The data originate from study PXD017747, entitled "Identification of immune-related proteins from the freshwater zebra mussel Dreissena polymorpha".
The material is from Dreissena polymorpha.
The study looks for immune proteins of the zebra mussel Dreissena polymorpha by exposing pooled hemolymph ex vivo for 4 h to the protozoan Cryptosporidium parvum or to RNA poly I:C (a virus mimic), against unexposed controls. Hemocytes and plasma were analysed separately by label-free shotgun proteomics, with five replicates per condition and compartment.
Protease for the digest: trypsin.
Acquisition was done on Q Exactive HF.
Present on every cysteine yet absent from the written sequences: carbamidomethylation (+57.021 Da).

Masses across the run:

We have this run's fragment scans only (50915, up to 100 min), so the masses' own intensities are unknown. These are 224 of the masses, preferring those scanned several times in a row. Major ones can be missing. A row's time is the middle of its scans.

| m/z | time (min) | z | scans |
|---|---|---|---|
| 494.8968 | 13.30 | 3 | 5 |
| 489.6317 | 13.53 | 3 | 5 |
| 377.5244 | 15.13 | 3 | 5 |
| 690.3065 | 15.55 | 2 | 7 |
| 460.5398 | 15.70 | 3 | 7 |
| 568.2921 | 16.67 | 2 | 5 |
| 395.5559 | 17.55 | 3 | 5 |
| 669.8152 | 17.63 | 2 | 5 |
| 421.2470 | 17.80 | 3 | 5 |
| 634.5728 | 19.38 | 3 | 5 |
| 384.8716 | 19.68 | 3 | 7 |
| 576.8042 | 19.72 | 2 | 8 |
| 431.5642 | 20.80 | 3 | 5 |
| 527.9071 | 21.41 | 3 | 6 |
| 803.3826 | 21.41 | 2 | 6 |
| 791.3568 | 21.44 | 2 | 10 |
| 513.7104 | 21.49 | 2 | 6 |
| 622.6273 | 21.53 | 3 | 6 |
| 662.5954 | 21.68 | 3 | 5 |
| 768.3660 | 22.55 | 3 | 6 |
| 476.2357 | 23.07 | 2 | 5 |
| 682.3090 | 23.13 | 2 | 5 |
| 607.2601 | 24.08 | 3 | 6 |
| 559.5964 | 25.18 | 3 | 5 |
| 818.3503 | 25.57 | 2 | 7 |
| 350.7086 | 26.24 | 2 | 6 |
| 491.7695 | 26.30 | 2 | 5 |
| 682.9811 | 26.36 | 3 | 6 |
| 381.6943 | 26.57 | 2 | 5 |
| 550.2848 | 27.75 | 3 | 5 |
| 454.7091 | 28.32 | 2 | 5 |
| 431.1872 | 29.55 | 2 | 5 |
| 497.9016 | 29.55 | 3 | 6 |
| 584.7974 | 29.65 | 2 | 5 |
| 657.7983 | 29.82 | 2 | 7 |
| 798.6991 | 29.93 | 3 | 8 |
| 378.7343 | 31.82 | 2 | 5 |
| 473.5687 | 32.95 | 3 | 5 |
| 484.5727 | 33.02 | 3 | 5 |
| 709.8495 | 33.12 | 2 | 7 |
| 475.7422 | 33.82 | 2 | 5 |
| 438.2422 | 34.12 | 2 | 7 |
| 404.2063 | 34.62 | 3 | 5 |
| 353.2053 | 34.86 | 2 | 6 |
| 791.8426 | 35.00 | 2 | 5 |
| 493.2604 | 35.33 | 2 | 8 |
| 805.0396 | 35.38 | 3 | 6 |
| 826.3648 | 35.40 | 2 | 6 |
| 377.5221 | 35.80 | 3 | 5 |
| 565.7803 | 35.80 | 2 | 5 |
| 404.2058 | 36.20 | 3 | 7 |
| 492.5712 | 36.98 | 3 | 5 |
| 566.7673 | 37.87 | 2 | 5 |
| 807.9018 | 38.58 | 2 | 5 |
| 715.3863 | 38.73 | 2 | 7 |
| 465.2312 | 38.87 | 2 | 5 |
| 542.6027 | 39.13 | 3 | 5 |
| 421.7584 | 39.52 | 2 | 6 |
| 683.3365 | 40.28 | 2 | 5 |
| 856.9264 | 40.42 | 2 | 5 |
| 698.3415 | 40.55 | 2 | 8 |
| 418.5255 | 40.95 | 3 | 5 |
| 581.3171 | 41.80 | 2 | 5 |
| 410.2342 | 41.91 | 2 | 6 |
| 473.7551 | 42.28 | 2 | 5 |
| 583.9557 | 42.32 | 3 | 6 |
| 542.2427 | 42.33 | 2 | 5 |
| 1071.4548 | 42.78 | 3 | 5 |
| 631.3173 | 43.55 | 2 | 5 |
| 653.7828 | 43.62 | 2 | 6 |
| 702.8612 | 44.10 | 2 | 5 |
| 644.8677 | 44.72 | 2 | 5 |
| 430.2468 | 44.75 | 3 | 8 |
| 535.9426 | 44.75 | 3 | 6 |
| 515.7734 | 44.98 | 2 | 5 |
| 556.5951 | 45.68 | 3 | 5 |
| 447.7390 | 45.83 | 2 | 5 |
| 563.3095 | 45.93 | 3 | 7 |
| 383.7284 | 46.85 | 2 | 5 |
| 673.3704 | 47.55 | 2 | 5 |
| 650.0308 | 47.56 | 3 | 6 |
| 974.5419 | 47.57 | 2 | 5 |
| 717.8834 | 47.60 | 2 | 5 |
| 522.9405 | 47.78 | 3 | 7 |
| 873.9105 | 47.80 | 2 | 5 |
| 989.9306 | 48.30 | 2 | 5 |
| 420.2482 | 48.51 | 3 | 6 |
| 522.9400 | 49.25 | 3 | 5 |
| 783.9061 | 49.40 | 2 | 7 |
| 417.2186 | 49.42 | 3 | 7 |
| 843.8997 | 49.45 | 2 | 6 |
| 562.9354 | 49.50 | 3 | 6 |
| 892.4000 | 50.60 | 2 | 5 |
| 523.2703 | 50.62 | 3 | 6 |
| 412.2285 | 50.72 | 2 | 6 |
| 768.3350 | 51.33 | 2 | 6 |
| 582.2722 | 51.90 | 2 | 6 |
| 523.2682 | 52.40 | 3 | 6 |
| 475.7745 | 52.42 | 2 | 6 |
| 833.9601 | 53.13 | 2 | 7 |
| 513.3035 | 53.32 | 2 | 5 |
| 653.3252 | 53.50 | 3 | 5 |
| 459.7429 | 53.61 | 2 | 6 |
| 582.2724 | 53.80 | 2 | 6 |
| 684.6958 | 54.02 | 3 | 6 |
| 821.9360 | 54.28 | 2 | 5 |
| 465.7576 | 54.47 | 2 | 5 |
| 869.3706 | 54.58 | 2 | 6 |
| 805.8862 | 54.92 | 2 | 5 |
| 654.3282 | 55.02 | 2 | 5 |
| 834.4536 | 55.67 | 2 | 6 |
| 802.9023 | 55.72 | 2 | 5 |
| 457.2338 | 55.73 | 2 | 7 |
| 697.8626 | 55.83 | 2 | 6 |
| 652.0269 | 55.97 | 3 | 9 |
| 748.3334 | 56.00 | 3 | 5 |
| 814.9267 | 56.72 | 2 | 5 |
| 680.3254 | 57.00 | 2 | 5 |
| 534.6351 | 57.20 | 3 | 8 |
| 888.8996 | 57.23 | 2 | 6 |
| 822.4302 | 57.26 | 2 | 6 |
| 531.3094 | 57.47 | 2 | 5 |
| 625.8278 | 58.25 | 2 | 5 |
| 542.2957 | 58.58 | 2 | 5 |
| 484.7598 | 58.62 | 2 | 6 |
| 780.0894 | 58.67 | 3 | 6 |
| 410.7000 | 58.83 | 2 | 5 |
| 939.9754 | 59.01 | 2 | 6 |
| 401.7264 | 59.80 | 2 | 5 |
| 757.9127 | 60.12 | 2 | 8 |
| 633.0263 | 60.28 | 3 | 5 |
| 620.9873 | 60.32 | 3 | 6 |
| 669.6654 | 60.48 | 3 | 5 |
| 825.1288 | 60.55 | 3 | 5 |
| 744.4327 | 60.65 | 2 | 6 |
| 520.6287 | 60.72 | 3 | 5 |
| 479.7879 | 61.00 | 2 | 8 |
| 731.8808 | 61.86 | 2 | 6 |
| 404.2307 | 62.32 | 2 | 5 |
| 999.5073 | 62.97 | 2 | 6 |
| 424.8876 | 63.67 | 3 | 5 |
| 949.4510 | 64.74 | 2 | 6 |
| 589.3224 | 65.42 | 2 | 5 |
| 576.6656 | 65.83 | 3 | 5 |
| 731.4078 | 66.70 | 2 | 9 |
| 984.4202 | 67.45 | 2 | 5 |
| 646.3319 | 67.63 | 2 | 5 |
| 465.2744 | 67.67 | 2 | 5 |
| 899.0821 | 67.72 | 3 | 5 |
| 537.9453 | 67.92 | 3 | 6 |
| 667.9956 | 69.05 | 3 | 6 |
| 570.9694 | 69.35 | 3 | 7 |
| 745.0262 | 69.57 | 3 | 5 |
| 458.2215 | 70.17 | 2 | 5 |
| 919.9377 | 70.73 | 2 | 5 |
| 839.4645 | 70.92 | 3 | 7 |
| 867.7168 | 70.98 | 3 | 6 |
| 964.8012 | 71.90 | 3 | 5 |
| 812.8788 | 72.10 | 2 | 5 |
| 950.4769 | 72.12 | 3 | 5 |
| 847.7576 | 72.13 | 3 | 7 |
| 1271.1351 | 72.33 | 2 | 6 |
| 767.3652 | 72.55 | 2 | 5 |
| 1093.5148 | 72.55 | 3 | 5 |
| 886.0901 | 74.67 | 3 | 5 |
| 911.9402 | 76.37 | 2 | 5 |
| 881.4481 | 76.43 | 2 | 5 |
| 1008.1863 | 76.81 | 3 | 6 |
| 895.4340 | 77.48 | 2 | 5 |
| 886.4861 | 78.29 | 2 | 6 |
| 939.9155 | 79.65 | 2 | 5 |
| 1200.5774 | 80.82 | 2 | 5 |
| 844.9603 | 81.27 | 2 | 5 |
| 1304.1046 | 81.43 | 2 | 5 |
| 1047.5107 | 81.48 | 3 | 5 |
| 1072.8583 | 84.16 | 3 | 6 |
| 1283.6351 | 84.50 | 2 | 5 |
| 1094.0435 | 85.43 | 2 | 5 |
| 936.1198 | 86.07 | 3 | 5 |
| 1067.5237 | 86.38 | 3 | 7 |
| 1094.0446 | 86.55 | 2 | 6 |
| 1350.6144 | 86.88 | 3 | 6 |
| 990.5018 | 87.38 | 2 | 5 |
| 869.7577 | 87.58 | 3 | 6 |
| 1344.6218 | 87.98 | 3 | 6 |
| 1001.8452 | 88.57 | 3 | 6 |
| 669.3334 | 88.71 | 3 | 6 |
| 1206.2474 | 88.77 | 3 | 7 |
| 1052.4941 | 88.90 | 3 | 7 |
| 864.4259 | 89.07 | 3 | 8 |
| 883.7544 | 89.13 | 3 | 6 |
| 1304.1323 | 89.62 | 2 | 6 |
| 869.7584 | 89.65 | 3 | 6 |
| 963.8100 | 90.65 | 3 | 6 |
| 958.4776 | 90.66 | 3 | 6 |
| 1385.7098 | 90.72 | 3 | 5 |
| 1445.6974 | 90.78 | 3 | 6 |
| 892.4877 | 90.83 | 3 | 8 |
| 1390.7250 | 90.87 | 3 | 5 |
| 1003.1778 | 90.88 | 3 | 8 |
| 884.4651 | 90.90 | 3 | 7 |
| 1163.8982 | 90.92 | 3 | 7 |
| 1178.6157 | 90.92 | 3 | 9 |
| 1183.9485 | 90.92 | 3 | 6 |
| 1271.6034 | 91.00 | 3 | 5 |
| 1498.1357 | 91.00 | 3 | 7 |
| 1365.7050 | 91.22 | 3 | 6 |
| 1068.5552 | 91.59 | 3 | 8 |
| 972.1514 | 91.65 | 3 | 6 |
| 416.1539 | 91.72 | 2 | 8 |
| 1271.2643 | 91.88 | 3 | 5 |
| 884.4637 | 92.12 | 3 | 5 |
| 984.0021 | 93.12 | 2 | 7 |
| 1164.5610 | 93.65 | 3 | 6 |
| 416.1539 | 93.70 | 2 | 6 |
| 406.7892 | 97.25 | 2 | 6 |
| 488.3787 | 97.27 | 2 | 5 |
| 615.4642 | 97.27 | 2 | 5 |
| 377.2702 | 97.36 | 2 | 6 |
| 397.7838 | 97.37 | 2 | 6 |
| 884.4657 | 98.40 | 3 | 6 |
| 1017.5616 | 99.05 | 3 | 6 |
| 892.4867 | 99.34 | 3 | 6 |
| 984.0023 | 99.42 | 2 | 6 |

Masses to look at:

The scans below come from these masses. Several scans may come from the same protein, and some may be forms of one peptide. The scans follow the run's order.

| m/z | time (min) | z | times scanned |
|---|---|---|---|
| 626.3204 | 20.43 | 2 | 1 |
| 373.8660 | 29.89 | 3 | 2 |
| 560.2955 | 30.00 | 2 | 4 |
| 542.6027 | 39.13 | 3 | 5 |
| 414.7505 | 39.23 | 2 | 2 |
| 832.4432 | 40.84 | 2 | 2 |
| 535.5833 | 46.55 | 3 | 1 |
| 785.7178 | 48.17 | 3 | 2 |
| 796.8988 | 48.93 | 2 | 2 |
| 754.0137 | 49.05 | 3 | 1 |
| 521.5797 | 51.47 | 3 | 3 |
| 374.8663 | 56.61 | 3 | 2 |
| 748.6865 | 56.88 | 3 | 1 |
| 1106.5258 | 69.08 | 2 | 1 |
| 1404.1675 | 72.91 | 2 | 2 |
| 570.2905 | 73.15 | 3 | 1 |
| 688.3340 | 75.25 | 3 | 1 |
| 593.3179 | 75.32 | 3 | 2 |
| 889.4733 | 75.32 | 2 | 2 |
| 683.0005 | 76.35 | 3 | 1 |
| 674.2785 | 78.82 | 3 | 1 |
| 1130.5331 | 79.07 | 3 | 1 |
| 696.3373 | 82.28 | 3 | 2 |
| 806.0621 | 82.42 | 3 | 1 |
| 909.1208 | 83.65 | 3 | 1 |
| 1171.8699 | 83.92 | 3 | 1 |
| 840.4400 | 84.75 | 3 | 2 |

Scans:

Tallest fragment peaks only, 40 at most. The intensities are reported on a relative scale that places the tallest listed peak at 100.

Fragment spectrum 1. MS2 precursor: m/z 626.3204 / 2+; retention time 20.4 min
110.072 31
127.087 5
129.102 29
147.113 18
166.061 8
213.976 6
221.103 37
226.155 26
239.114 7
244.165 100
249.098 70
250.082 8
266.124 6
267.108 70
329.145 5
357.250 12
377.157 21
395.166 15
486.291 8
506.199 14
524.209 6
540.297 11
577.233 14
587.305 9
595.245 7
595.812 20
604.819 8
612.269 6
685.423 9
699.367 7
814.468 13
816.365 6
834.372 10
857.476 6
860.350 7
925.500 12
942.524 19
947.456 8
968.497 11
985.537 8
Annotated peaks: 244.165 y2, 129.102 y1-H2O, 226.155 y2-H2O, 147.113 y1, 506.199 int(CSSK(+43.01)), 357.250 y3, 486.291 y4
Proposed peptides: {"FLCSSK(+43.01)EIPK": 0.50, "(+43.01)-FLCSSKEIPK": 0.40}
Source protein: J domain-containing protein (DPMN_119967, A0A9D4JPU2)

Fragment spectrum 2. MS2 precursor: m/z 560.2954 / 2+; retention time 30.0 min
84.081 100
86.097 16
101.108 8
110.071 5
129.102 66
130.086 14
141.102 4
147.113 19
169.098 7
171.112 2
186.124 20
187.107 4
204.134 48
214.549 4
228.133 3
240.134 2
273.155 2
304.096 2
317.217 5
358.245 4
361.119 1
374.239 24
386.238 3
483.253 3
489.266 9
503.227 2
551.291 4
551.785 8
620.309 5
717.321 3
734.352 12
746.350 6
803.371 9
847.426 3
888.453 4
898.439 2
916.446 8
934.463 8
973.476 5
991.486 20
Annotated peaks: 84.081 imm. K-NH3, 129.102 y1-H2O, 204.134 y2, 374.239 y4, 991.486 y10, 186.124 b2, 147.113 y1, 86.097 imm. L/I, 130.086 y1-NH3, 734.352 y7, 803.371 b8, 489.266 y5, 101.108 a1, 934.463 y9, 551.785 precursor-NH3^2+, 916.446 b9, 169.098 b2-NH3, 746.350 b7, 973.476 b10, 620.309 y6, 317.217 y3, 187.107 y2-NH3, 358.245 a4, 551.291 precursor-H2O^2+, 847.426 y8, 483.253 b5-NH3, 386.238 b4, 228.133 int(IN), 717.321 y7-NH3, 273.155 b3, 171.112 int(GL), 898.439 b9-H2O, 304.096 int(MDG), 361.119 int(NMD)
Proposed peptides: {"KGSINMDGLGK": 0.99}
Source protein: phosphoenolpyruvate carboxykinase (GTP) (DPMN_174514, A0A9D4E6I1)

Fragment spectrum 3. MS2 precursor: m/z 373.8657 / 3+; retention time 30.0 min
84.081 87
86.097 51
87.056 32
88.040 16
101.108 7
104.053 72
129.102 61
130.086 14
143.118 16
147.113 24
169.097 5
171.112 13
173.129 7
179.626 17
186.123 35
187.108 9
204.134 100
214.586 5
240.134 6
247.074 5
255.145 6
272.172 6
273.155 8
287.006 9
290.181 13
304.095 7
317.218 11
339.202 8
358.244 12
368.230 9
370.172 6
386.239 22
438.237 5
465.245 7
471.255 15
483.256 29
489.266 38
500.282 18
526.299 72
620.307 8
Same neutral mass as scan 2, at another charge and at about the same time. Recurring here: that scan's b2, b3, b4, y1, y2, y3, y5 and y6.
Annotated peaks: 204.134 y2, 84.081 imm. K-NH3, 104.053 imm. M, 129.102 y1-H2O, 86.097 imm. L/I, 489.266 y5, 186.123 b2, 87.056 imm. N, 483.256 b5-NH3, 147.113 y1, 386.239 b4, 500.282 b5, 88.040 imm. D, 143.118 int(GL-CO), 471.255 y5-H2O, 130.086 y1-NH3, 171.112 int(GL), 358.244 a4, 317.218 y3, 187.108 y2-NH3, 368.230 b4-H2O, 273.155 b3, 620.307 y6, 304.095 int(MDG), 101.108 a1, 255.145 b3-H2O, 169.097 b2-NH3, 247.074 int(MD)
Proposed peptides: {"KGSINMDGLGK": 0.99}
Source protein: phosphoenolpyruvate carboxykinase (GTP) (DPMN_174514, A0A9D4E6I1)

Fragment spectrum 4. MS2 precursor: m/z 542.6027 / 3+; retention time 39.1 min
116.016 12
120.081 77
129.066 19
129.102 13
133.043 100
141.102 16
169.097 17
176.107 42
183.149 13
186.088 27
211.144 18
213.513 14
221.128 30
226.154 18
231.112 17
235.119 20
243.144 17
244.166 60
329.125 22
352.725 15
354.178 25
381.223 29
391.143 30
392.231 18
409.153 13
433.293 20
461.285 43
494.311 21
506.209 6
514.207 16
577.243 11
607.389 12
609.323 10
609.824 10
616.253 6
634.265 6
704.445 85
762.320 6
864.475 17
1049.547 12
Annotated peaks: 133.043 imm. C(cam), 704.445 y6, 120.081 imm. F, 244.166 y2, 461.285 int(PIIH), 221.128 a2, 391.143 b3-H2O, 381.223 y3, 186.088 int(GQ), 354.178 int(PAGQ), 329.125 int(CPA), 494.311 y4, 235.119 int(HP), 129.066 int(AG), 211.144 int(PI), 226.154 y2-H2O, 864.475 y7, 231.112 b2-H2O, 169.097 int(PA), 141.102 int(PA-CO), 514.207 int(PAGQC), 352.725 y6^2+, 183.149 int(PI-CO), 409.153 b3, 129.102 y1-H2O, 1049.547 y9, 607.389 y5, 577.243 b5, 609.824 y11^2+ isotope, 609.323 y11^2+, 506.209 b4, 616.253 b6-H2O, 762.320 b7, 634.265 b6
Proposed peptides: {"FTCPAGQCPIIHPK": 0.99}
Source protein: phosphoenolpyruvate carboxykinase (GTP) (DPMN_174514, A0A9D4E6I1)

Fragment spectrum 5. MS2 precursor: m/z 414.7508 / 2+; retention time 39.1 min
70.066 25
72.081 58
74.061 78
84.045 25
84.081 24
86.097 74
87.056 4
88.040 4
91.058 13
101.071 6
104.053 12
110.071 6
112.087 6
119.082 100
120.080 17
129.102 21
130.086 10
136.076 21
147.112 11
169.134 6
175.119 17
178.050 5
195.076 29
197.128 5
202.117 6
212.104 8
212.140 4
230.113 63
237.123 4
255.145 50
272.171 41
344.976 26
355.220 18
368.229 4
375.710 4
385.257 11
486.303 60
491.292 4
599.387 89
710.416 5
Annotated peaks: 599.387 y5, 74.061 a1, 86.097 imm. L/I, 230.113 b2, 486.303 y4, 255.145 y2-NH3, 272.171 y2, 70.066 imm. P, 84.045 imm. Q-NH3, 355.220 y6-H2O^2+, 175.119 y1, 385.257 y3, 212.104 b2-H2O, 112.087 imm. R-NH3, 101.071 imm. Q, 202.117 a2, 710.416 y6-NH3, 368.229 y3-NH3
Proposed peptides: {"TQLTIPR": 0.99}
Source protein: Ig-like domain-containing protein (DPMN_071256, A0A9D3Z289)

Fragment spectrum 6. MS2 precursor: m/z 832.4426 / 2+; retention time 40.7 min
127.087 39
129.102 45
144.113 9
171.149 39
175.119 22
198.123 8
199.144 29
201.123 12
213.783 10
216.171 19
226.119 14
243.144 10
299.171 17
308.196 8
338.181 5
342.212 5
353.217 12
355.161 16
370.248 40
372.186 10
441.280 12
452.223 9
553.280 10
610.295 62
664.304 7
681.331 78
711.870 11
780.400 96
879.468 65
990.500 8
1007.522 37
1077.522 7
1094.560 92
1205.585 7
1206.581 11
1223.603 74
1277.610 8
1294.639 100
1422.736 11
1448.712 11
Annotated peaks: 1294.639 y12, 780.400 y7, 1094.560 y10, 681.331 y6, 1223.603 y11, 879.468 y8, 610.295 y5, 370.248 b3, 171.149 a2, 1007.522 y9, 199.144 b2, 175.119 y1, 441.280 b4, 353.217 b3-NH3, 1448.712 y13-NH3, 1206.581 y11-NH3, 372.186 int(K(+43.01)AE), 243.144 int(K(+43.01)A), 452.223 y3, 990.500 y9-NH3, 1277.610 y12-NH3, 1205.585 y11-H2O, 664.304 y6-NH3, 338.181 y2, 342.212 int(VK(+43.01)A)
Proposed peptides: {"VVK(+43.01)AESQVVAGTNYR": 0.80, "(+43.01)-VVKAESQVVAGTNYR": 0.10}
Source protein: Cystatin (DPMN_056876, A0A9D4CTD3)

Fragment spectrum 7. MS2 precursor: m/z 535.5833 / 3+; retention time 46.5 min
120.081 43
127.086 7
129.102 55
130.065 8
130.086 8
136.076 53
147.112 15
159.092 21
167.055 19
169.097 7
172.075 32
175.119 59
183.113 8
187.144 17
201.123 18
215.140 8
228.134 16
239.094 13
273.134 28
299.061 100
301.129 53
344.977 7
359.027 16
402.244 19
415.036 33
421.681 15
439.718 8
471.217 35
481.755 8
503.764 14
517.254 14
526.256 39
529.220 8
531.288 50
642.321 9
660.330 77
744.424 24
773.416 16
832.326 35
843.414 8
Annotated peaks: no assignments
Proposed peptides: no confident match

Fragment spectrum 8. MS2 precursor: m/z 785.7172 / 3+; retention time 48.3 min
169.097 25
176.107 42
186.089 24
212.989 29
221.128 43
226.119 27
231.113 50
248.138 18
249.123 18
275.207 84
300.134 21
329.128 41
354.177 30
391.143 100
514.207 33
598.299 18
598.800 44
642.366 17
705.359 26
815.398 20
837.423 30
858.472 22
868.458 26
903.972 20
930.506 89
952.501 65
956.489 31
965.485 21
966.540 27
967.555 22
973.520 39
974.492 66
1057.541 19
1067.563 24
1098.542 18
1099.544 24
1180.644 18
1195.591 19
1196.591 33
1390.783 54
Annotated peaks: no assignments
Proposed peptides: no reliable match

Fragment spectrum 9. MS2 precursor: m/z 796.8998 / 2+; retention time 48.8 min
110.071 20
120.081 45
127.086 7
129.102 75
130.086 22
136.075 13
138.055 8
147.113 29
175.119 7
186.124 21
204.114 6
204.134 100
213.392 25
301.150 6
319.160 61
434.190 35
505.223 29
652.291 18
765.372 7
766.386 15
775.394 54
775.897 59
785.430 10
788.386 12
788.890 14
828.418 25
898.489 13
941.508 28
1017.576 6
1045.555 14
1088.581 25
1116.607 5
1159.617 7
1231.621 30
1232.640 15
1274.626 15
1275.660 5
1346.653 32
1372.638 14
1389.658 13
Annotated peaks: 204.134 y2, 129.102 y1-H2O, 319.160 y3, 120.081 imm. F, 434.190 y4, 147.113 y1, 505.223 y5, 941.508 b7, 828.418 b6, 1088.581 b8, 130.086 y1-NH3, 186.124 y2-H2O, 652.291 y6, 1274.626 b10, 1372.638 b11-NH3, 788.890 precursor-NH3^2+ isotope, 1389.658 b11, 788.386 precursor-NH3^2+, 1159.617 b9, 765.372 y7, 301.150 y3-H2O
Proposed peptides: {"K(+43.01)RIEEELFADDGK": 0.85, "none of these": 0.15}
Source protein: phosphoenolpyruvate carboxykinase (GTP) (DPMN_174514, A0A9D4E6I1)

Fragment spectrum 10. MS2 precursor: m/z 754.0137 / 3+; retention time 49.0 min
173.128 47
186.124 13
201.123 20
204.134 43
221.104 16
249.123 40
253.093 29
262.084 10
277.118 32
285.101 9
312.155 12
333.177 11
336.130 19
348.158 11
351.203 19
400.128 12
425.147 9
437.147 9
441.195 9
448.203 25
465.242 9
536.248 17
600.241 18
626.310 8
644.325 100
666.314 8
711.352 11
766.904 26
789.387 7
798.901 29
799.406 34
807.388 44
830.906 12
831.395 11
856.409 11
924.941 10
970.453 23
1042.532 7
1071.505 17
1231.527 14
Annotated peaks: 173.128 a2, 204.134 y2, 201.123 b2, 351.203 y3, 600.241 b5, 536.248 b5-CH4SO, 186.124 y2-H2O, 830.906 y14^2+, 400.128 int(M(+15.99)HD), 348.158 b3, 465.242 y4, 1042.532 y9
Proposed peptides: {"SIM(+15.99)HDPM(+31.99)AMRPFLGYNFGK": 0.20, "SIM(+15.99)HDPMAM(+31.99)RPFLGYNFGK": 0.20, "none of these": 0.60}
Source protein: phosphoenolpyruvate carboxykinase (GTP) (DPMN_174514, A0A9D4E6I1), if the peptide is right

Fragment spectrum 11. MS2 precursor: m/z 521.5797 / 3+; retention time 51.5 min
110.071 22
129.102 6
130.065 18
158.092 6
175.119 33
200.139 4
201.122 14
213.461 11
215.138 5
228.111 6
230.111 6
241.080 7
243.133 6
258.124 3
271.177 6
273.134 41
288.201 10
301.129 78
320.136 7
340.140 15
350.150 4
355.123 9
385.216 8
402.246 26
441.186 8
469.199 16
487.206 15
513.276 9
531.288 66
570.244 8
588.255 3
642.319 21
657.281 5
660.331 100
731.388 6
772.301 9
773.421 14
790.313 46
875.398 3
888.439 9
Annotated peaks: 660.331 y5, 301.129 b2, 531.288 y4, 790.313 b6, 273.134 a2, 175.119 y1, 402.246 y3, 110.071 imm. H, 642.319 y5-H2O, 469.199 b3-H2O, 487.206 b3, 773.421 y6, 288.201 y2, 772.301 b6-H2O, 513.276 y4-H2O, 888.439 y7, 385.216 y3-NH3, 570.244 b4-H2O, 158.092 y1-NH3, 243.133 int(IE), 271.177 y2-NH3, 657.281 b5-H2O, 215.138 int(IE-CO), 350.150 int(YW), 588.255 b4
Proposed peptides: {"HYWTSDIEENIR": 0.99}
Source protein: phosphoenolpyruvate carboxykinase (GTP) (DPMN_174514, A0A9D4E6I1)

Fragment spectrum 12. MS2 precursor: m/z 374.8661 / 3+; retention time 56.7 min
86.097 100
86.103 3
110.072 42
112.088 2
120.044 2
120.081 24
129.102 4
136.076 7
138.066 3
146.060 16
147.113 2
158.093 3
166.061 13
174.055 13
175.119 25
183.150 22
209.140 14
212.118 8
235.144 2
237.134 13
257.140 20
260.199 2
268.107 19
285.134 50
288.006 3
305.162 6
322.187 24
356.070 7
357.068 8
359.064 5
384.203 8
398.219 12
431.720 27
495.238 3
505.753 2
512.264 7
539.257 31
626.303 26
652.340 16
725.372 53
Annotated peaks: 86.097 imm. L/I, 725.372 y5, 285.134 int(FH), 110.072 imm. H, 431.720 y6^2+, 626.303 y4, 175.119 y1, 120.081 imm. F, 322.187 y2, 257.140 int(FH-CO), 209.140 int(HV-CO), 237.134 int(HV), 398.219 b3, 384.203 int(FHV), 512.264 y3, 305.162 y2-NH3, 495.238 y3-NH3, 158.093 y1-NH3, 112.088 imm. R-NH3
Proposed peptides: {"IFHVNW(+3.99)FR": 0.90}
Source protein: phosphoenolpyruvate carboxykinase (GTP) (DPMN_174514, A0A9D4E6I1)

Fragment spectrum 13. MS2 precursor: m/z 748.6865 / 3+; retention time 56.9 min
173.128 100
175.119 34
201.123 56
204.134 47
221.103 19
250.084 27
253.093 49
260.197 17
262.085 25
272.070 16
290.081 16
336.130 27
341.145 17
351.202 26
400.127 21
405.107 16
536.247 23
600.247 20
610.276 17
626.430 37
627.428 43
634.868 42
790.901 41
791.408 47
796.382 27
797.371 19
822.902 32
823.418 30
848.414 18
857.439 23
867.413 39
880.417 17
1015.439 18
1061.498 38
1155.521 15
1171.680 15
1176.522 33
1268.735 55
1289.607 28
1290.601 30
Annotated peaks: 173.128 a2, 201.123 b2, 204.134 y2, 791.408 y14-CH4SO^2+ isotope, 790.901 y14-CH4SO^2+, 822.902 y14^2+, 351.202 y3, 536.247 b5-CH4SO, 400.127 int(M(+15.99)HD), 600.247 b5, 848.414 y15-CH4SO^2+, 880.417 y15^2+
Proposed peptides: {"SIM(+15.99)HDPM(+15.99)AMRPFLGYNFGK": 0.45, "SIM(+15.99)HDPMAM(+15.99)RPFLGYNFGK": 0.40}
Source protein: phosphoenolpyruvate carboxykinase (GTP) (DPMN_174514, A0A9D4E6I1)

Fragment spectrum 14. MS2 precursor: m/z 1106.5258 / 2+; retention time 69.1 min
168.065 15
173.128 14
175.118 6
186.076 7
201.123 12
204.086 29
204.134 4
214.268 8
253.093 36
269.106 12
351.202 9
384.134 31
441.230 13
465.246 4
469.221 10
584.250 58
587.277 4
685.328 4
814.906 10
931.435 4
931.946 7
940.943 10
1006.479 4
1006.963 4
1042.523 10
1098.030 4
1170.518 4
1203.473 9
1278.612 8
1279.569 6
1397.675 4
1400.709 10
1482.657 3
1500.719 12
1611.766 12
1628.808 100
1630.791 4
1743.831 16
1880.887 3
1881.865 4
Annotated peaks: 1628.808 y14, 584.250 b5, 253.093 int(HD), 384.134 int(MHD), 1743.831 y15, 173.128 a2, 441.230 a4, 201.123 b2, 1611.766 y14-NH3, 269.106 int(MH), 1400.709 y12, 814.906 y14^2+, 469.221 b4, 940.943 y16^2+, 1042.523 y9, 351.202 y3, 931.946 y16-H2O^2+, 1006.479 y17^2+, 931.435 b16^2+, 685.328 y6, 465.246 y4, 1170.518 b10, 204.134 y2, 587.277 int(PMAMR), 1880.887 y16
Proposed peptides: {"SIMHDPMAMRPFLGYNFGK": 0.99}
Source protein: phosphoenolpyruvate carboxykinase (GTP) (DPMN_174514, A0A9D4E6I1)

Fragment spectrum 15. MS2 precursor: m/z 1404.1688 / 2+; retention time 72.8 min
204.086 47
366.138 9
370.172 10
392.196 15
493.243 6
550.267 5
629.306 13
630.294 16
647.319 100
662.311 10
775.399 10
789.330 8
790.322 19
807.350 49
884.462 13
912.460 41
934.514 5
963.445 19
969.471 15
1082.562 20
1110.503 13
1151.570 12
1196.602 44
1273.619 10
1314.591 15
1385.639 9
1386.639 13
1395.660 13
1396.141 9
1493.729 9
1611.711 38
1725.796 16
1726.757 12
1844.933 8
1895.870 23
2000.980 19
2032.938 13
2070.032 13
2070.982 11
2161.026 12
Annotated peaks: 647.319 y6, 807.350 y7, 1196.602 b11, 912.460 b8, 1611.711 y15, 1895.870 y18, 1082.562 b10, 2000.980 b19, 963.445 y9, 790.322 y7-NH3, 630.294 y6-NH3, 1725.796 y16, 1314.591 y12, 392.196 y3, 969.471 b9, 2032.938 y19, 884.462 a8, 629.306 y6-H2O, 1110.503 y10, 1395.660 precursor-NH3^2+, 1386.639 y13 isotope, 1151.570 y22^2+, 2161.026 b20, 775.399 b7, 370.172 int(PGTN), 662.311 b6, 1493.729 b14, 1385.639 y13, 789.330 y7-H2O, 1844.933 b17, 493.243 y4, 550.267 y5
Proposed peptides: {"FDKDGVLHGINPEAGFFGVCPGTNMK": 0.99}
Source protein: phosphoenolpyruvate carboxykinase (GTP) (DPMN_174514, A0A9D4E6I1)

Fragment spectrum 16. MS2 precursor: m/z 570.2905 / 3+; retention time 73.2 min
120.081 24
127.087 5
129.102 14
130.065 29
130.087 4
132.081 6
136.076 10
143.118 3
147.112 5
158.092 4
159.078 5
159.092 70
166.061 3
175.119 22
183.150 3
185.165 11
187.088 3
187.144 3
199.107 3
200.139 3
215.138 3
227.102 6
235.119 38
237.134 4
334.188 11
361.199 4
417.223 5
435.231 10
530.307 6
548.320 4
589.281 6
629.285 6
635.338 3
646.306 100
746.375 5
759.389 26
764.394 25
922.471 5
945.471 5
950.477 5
Annotated peaks: 646.306 y5, 159.092 imm. W, 235.119 b2, 759.389 y6, 764.394 b7, 175.119 y1, 334.188 b3, 435.231 b4, 629.285 y5-NH3, 530.307 b5-H2O, 589.281 y4, 945.471 y7, 417.223 b4-H2O, 950.477 b8, 548.320 b5, 158.092 y1-NH3, 361.199 y2, 237.134 int(HV), 215.138 int(TI), 187.144 int(TI-CO)
Proposed peptides: {"PHVTITDWLGNNWR": 0.99}
Source protein: phosphoenolpyruvate carboxykinase (GTP) (DPMN_174514, A0A9D4E6I1)

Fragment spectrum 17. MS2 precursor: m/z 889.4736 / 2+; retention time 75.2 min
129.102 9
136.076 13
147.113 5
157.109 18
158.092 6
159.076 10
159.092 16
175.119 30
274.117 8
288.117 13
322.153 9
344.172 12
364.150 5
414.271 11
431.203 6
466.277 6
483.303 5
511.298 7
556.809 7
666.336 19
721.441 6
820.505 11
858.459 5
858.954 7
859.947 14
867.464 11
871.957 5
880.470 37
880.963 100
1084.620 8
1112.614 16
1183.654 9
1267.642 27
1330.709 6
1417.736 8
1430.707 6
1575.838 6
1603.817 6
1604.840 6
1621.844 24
Annotated peaks: 880.963 precursor-NH3^2+, 880.470 precursor-H2O^2+, 175.119 y1, 1267.642 y10, 1621.844 y14, 666.336 y5, 157.109 y1-H2O, 1112.614 b10, 159.092 imm. W, 136.076 imm. Y, 344.172 y2-NH3, 820.505 b8, 159.076 int(TG), 1183.654 b11, 274.117 int(SW), 1417.736 b13, 1084.620 a10, 511.298 b5, 556.809 b10^2+, 158.092 y1-NH3, 721.441 b7, 1604.840 y14-NH3, 1575.838 a14, 1330.709 b12, 1603.817 b14, 431.203 y3-NH3, 483.303 a5, 364.150 int(YEA)
Proposed peptides: {"RPTGVPLVYEAFSWR": 0.99}
Source protein: phosphoenolpyruvate carboxykinase (GTP) (DPMN_174514, A0A9D4E6I1)

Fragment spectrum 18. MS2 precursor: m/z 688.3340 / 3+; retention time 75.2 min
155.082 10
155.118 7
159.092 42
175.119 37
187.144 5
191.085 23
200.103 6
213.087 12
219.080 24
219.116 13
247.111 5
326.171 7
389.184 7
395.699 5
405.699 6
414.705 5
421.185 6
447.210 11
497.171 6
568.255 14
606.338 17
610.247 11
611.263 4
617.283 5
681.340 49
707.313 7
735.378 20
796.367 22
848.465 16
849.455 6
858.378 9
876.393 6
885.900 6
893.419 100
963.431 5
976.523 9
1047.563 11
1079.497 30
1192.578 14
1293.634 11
Annotated peaks: 893.419 y7, 681.340 y5, 159.092 imm. W, 175.119 y1, 1079.497 y8, 219.080 b2, 191.085 a2, 796.367 y6, 1192.578 y9, 568.255 y4, 213.087 int(PD), 1293.634 y10, 447.210 y7^2+, 155.082 b2-CH4SO, 326.171 int(PDL), 421.185 y3, 876.393 y7-NH3
Proposed peptides: {"M(+15.99)ATK(+43.01)AAHTLWPDLFMDR": 0.80, "none of these": 0.20}
Source protein: Cystatin (DPMN_056876, A0A9D4CTD3), if the peptide is right

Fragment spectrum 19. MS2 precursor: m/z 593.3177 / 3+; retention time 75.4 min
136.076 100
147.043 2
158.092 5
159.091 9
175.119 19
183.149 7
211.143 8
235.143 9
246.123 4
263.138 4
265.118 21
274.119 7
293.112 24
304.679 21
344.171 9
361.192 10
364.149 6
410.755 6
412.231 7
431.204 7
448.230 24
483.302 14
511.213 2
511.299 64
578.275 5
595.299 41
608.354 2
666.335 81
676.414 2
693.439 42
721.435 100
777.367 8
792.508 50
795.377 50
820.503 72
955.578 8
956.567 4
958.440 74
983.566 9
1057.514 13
The same neutral mass as scan 17, in a different charge state and at about the same time. Recurring here: scan 17's b5, b7, b8, y1 and y5.
Annotated peaks: 136.076 imm. Y, 721.435 b7, 666.335 y5, 958.440 y7, 820.503 b8, 511.299 b5, 792.508 a8, 795.377 y6, 693.439 a7, 595.299 y4, 448.230 y3, 293.112 int(YE), 304.679 b6^2+, 265.118 int(YE-CO), 175.119 y1, 483.302 a5, 1057.514 y8, 344.171 y2-NH3, 983.566 b9, 235.143 int(VY-CO), 159.091 imm. W, 211.143 int(PL), 777.367 y6-H2O, 955.578 a9, 412.231 b4, 431.204 y3-NH3, 183.149 int(PL-CO), 274.119 int(SW), 364.149 int(YEA), 410.755 b8^2+, 158.092 y1-NH3, 578.275 y4-NH3, 246.123 int(SW-CO), 263.138 int(VY), 608.354 b6
Proposed peptides: {"RPTGVPLVYEAFSWR": 0.99}
Source protein: phosphoenolpyruvate carboxykinase (GTP) (DPMN_174514, A0A9D4E6I1)

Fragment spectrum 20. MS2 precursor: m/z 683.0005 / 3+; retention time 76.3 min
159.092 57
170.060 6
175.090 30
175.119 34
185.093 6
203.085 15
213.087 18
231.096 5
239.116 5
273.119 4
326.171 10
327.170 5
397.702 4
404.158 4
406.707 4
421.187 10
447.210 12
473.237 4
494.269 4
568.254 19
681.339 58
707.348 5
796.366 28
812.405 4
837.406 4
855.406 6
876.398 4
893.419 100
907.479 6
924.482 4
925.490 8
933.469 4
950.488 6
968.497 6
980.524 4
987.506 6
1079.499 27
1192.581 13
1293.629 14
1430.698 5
Annotated peaks: 893.419 y7, 681.339 y5, 159.092 imm. W, 175.119 y1, 175.090 a2, 796.366 y6, 1079.499 y8, 568.254 y4, 213.087 int(PD), 203.085 b2, 1293.629 y10, 1192.581 y9, 447.210 y7^2+, 421.187 y3, 326.171 int(PDL), 950.488 b9-H2O, 968.497 b9, 855.406 b8, 185.093 int(PD-CO), 1430.698 y11, 239.116 int(HT), 837.406 b8-H2O, 473.237 int(PDLF), 876.398 y7-NH3, 404.158 y3-NH3, 273.119 y2-NH3
Proposed peptides: {"MATK(+43.01)AAHTLWPDLFMDR": 0.85, "none of these": 0.15}
Source protein: Cystatin (DPMN_056876, A0A9D4CTD3)

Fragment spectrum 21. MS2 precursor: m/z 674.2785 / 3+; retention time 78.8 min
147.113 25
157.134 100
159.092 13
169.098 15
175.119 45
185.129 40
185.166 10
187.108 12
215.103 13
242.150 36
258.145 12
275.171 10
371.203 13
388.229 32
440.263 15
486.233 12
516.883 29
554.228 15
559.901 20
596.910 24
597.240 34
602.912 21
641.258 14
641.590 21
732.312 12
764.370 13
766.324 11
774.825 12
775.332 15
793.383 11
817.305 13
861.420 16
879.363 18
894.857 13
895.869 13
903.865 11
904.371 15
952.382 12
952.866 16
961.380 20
Annotated peaks: no assignments
Proposed peptides: no peptide assigned

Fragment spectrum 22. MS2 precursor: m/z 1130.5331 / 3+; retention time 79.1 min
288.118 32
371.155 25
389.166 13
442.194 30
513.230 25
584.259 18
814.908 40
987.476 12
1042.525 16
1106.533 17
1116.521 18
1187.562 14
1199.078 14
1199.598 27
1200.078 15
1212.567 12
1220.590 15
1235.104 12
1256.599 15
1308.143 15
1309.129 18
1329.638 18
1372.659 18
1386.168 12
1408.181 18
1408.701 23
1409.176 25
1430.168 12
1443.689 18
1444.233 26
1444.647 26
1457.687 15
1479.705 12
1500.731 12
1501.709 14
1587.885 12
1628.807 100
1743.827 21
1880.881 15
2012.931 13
Annotated peaks: 1628.807 y14, 814.908 y14^2+, 288.118 b3, 442.194 b5-H2O, 371.155 b4-H2O, 513.230 b6-H2O, 1743.827 y15, 1116.521 b12-H2O, 584.259 b7-H2O, 1042.525 y9, 1880.881 y16, 1256.599 y22^2+, 389.166 b4, 1212.567 y21-NH3^2+, 1430.168 y25^2+
Proposed peptides: {"SEATAAAEFAGKS(+27.99)IM(+15.99)HDPMAMRPFLGYNFGK": 0.20, "SEATAAAEFAGK(+27.99)SIM(+15.99)HDPMAMRPFLGYNFGK": 0.15, "none of these": 0.65}
Source protein: phosphoenolpyruvate carboxykinase (GTP) (DPMN_174514, A0A9D4E6I1), if the peptide is right

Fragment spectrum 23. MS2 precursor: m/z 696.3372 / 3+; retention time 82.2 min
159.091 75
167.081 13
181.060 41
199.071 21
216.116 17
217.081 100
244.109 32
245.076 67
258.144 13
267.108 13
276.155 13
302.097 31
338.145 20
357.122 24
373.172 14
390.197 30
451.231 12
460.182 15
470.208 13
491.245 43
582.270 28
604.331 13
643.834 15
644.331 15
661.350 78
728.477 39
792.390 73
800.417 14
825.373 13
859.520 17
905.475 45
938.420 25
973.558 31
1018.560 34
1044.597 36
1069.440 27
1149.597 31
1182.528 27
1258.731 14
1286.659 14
Annotated peaks: 217.081 a2, 661.350 y6, 159.091 imm. W, 792.390 y7, 245.076 b2, 905.475 y8, 491.245 y4, 1018.560 y9, 244.109 int(GW), 302.097 b3, 1149.597 y10, 390.197 y3, 1069.440 b9, 1182.528 b10, 338.145 int(AEH), 644.331 y6-NH3, 643.834 y11^2+, 800.417 y14^2+, 1286.659 y11, 373.172 y3-NH3, 604.331 y5, 258.144 y2-H2O, 267.108 int(EH), 276.155 y2, 451.231 int(LAEH)
Proposed peptides: {"DEGWLAEHMLIMGLTNEK": 0.99}
Source protein: phosphoenolpyruvate carboxykinase (GTP) (DPMN_174514, A0A9D4E6I1)

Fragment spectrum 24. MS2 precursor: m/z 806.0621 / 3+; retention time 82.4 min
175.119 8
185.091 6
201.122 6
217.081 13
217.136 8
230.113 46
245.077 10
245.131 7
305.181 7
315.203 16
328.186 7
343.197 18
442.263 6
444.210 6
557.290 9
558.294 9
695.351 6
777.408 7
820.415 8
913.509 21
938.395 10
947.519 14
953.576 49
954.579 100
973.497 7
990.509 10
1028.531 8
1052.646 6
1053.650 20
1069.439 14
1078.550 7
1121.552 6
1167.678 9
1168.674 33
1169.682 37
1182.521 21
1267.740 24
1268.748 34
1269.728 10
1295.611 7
Annotated peaks: 1182.521 b10, 1069.439 b9, 217.081 a2, 990.509 y9, 938.395 b8, 245.077 b2, 820.415 y7, 305.181 y3, 1295.611 b11, 973.497 y9-NH3, 1121.552 y10
Proposed peptides: {"DEGWLAEHMLIMGLTNEK(+43.01)TGK": 0.35, "none of these": 0.65}
Source protein: phosphoenolpyruvate carboxykinase (GTP) (DPMN_174514, A0A9D4E6I1), if the peptide is right

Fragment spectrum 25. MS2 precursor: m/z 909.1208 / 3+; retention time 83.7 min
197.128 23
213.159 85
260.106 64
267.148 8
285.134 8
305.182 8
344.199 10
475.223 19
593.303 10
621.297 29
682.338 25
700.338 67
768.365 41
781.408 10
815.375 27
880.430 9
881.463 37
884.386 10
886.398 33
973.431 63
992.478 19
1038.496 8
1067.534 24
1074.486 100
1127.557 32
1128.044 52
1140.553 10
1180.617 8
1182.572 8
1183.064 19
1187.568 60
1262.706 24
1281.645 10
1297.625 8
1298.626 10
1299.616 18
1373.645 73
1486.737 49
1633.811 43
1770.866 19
Annotated peaks: 1074.486 y9, 213.159 b2, 1373.645 y11, 700.338 y5, 260.106 int(MQ), 973.431 y8, 1187.568 y10, 1486.737 y12, 1633.811 y13, 886.398 y7, 1127.557 y19^2+, 621.297 int(PDGTLH), 815.375 y6, 682.338 y5-H2O, 1183.064 y20-NH3^2+, 1770.866 y14, 344.199 b3, 1297.625 y22-H2O^2+, 1182.572 y20-H2O^2+, 285.134 int(HF)
Proposed peptides: {"LVMQPDGTLHFLWLTSADSQYFR": 0.99}
Source protein: Ig-like domain-containing protein (DPMN_071256, A0A9D3Z289)

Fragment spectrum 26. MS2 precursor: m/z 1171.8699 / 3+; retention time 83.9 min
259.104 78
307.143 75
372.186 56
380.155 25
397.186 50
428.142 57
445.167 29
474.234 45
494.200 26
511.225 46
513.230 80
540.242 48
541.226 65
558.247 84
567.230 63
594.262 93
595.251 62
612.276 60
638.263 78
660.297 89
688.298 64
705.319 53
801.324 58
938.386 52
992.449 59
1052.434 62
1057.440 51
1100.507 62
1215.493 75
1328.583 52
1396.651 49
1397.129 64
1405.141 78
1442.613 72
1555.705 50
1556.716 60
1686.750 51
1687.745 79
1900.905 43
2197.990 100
Annotated peaks: 2197.990 y18, 558.247 b6, 1687.745 y13 isotope, 638.263 y5, 259.104 int(SGN), 1405.141 y24^2+, 1215.493 y9, 307.143 y2, 1442.613 y11, 541.226 b6-NH3, 688.298 b7-NH3, 567.230 y4, 1052.434 y8, 612.276 int(PGNQNT), 1556.716 y12 isotope, 801.324 y6, 428.142 b5-NH3, 372.186 int(SGNL), 705.319 b7, 1328.583 y10, 938.386 y7, 1686.750 y13, 1555.705 y12, 397.186 int(PGNQ), 1396.651 y24-NH3^2+, 540.242 b6-H2O, 511.225 int(PGNQN), 1900.905 y15, 445.167 b5
Proposed peptides: {"ADSGNLFPGNQNTPAETIMLNLYNHYAMECK": 0.99}
Source protein: a variant or close relative of Ig-like domain-containing protein (DPMN_071256, A0A9D3Z289)

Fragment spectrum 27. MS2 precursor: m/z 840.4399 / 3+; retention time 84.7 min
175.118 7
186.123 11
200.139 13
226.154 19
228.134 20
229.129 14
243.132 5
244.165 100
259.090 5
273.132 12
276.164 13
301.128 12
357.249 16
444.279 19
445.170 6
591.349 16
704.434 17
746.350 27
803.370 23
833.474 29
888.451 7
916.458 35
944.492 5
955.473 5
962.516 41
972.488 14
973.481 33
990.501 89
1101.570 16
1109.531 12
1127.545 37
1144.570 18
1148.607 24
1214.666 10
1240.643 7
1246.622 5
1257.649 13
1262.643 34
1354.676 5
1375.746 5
Annotated peaks: no assignments
Proposed peptides: not identified

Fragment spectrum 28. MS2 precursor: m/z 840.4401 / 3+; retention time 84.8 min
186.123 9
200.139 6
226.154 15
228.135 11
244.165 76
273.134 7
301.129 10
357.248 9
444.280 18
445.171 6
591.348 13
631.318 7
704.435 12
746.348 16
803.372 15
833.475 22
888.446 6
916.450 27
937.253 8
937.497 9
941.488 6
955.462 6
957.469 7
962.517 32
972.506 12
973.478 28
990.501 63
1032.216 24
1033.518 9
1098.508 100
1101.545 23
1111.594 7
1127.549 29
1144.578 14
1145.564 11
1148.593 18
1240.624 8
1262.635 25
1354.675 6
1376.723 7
Against scan 2, this peptide measures about 1399.72 Da heavier. Shared peaks include scan 2's b2, b7, b8, b9 and b10.
Annotated peaks: 244.165 y2, 962.517 y8, 1127.549 b11-NH3, 973.478 b10, 916.450 b9, 1262.635 y10, 833.475 y7, 444.280 y4, 1148.593 y9, 746.348 b7, 803.372 b8, 226.154 y2-H2O, 1144.578 b11, 591.348 y5, 704.435 y6, 228.135 int(IN), 301.129 int(NW), 357.248 y3, 186.123 b2, 1240.624 b12-NH3, 273.134 int(NW-CO), 631.318 b6, 955.462 b10-H2O, 445.171 int(WEE), 200.139 int(IN-CO), 1354.675 b13-NH3
Proposed peptides: {"KGSINMDGLGK(+43.01)INWEELFSLPK": 0.90}
Source protein: phosphoenolpyruvate carboxykinase (GTP) (DPMN_174514, A0A9D4E6I1)

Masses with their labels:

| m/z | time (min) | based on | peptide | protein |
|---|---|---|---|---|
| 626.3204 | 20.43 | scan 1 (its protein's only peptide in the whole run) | FLCSSK(+43.01)EIPK (site uncertain) | J domain-containing protein (A0A9D4JPU2) (rests on one peptide) |
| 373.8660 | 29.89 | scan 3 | KGSINMDGLGK | phosphoenolpyruvate carboxykinase (GTP) (A0A9D4E6I1) |
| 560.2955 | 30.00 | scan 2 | KGSINMDGLGK | phosphoenolpyruvate carboxykinase (GTP) (A0A9D4E6I1) |
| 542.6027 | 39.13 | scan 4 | FTCPAGQCPIIHPK | phosphoenolpyruvate carboxykinase (GTP) (A0A9D4E6I1) |
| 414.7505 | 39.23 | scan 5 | TQLTIPR | Ig-like domain-containing protein (A0A9D3Z289) |
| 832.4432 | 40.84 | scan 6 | VVK(+43.01)AESQVVAGTNYR (site uncertain) | Cystatin (A0A9D4CTD3) |
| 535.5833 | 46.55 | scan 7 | unknown | - |
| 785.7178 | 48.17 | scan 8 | unknown | - |
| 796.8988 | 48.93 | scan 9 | K(+43.01)RIEEELFADDGK | phosphoenolpyruvate carboxykinase (GTP) (A0A9D4E6I1) |
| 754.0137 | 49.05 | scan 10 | SIM(+15.99)HDPM(+31.99)AMRPFLGYNFGK (only a guess) | phosphoenolpyruvate carboxykinase (GTP) (A0A9D4E6I1), if the peptide is right |
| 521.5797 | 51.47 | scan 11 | HYWTSDIEENIR | phosphoenolpyruvate carboxykinase (GTP) (A0A9D4E6I1) |
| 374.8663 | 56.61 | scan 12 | IFHVNW(+3.99)FR | phosphoenolpyruvate carboxykinase (GTP) (A0A9D4E6I1) |
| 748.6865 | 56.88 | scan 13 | SIM(+15.99)HDPM(+15.99)AMRPFLGYNFGK (site uncertain) | phosphoenolpyruvate carboxykinase (GTP) (A0A9D4E6I1) |
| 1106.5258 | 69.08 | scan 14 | SIMHDPMAMRPFLGYNFGK | phosphoenolpyruvate carboxykinase (GTP) (A0A9D4E6I1) |
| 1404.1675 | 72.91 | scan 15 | FDKDGVLHGINPEAGFFGVCPGTNMK | phosphoenolpyruvate carboxykinase (GTP) (A0A9D4E6I1) |
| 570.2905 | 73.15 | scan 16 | PHVTITDWLGNNWR | phosphoenolpyruvate carboxykinase (GTP) (A0A9D4E6I1) |
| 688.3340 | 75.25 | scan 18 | M(+15.99)ATK(+43.01)AAHTLWPDLFMDR (uncertain) | Cystatin (A0A9D4CTD3), if the peptide is right |
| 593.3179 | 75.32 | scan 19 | RPTGVPLVYEAFSWR | phosphoenolpyruvate carboxykinase (GTP) (A0A9D4E6I1) |
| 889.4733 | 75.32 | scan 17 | RPTGVPLVYEAFSWR | phosphoenolpyruvate carboxykinase (GTP) (A0A9D4E6I1) |
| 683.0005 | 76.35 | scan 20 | MATK(+43.01)AAHTLWPDLFMDR | Cystatin (A0A9D4CTD3) |
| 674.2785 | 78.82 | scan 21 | unknown | - |
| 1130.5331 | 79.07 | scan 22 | SEATAAAEFAGKS(+27.99)IM(+15.99)HDPMAMRPFLGYNFGK (only a guess) | phosphoenolpyruvate carboxykinase (GTP) (A0A9D4E6I1), if the peptide is right |
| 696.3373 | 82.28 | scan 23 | DEGWLAEHMLIMGLTNEK | phosphoenolpyruvate carboxykinase (GTP) (A0A9D4E6I1) |
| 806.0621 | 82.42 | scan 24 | DEGWLAEHMLIMGLTNEK(+43.01)TGK (only a guess) | phosphoenolpyruvate carboxykinase (GTP) (A0A9D4E6I1), if the peptide is right |
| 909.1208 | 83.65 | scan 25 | LVMQPDGTLHFLWLTSADSQYFR | Ig-like domain-containing protein (A0A9D3Z289) |
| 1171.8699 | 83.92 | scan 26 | ADSGNLFPGNQNTPAETIMLNLYNHYAMECK | a variant or close relative of Ig-like domain-containing protein (A0A9D3Z289) |
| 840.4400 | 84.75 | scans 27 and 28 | KGSINMDGLGK(+43.01)INWEELFSLPK | phosphoenolpyruvate carboxykinase (GTP) (A0A9D4E6I1) |

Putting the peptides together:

- Scans 2, 3, 4, 9, 11, 12, 13, 14, 15, 16, 17, 19, 23 and 28: 11 peptides of phosphoenolpyruvate carboxykinase (GTP) (DPMN_174514, A0A9D4E6I1). These scans cover residues 277-294, 338-363, 400-413, 427-440, 458-472, 495-513, 531-538, 582-615 and 638-650 of its 650 residues. Scans 10, 22 and 24 may belong here too.
- Scans 5, 25 and 26: 3 peptides of Ig-like domain-containing protein (DPMN_071256, A0A9D3Z289) or of its close relatives.
- Scans 6 and 20: 2 peptides of Cystatin (DPMN_056876, A0A9D4CTD3). These scans cover residues 1-32 of its 61 residues. Scan 18 may belong here too.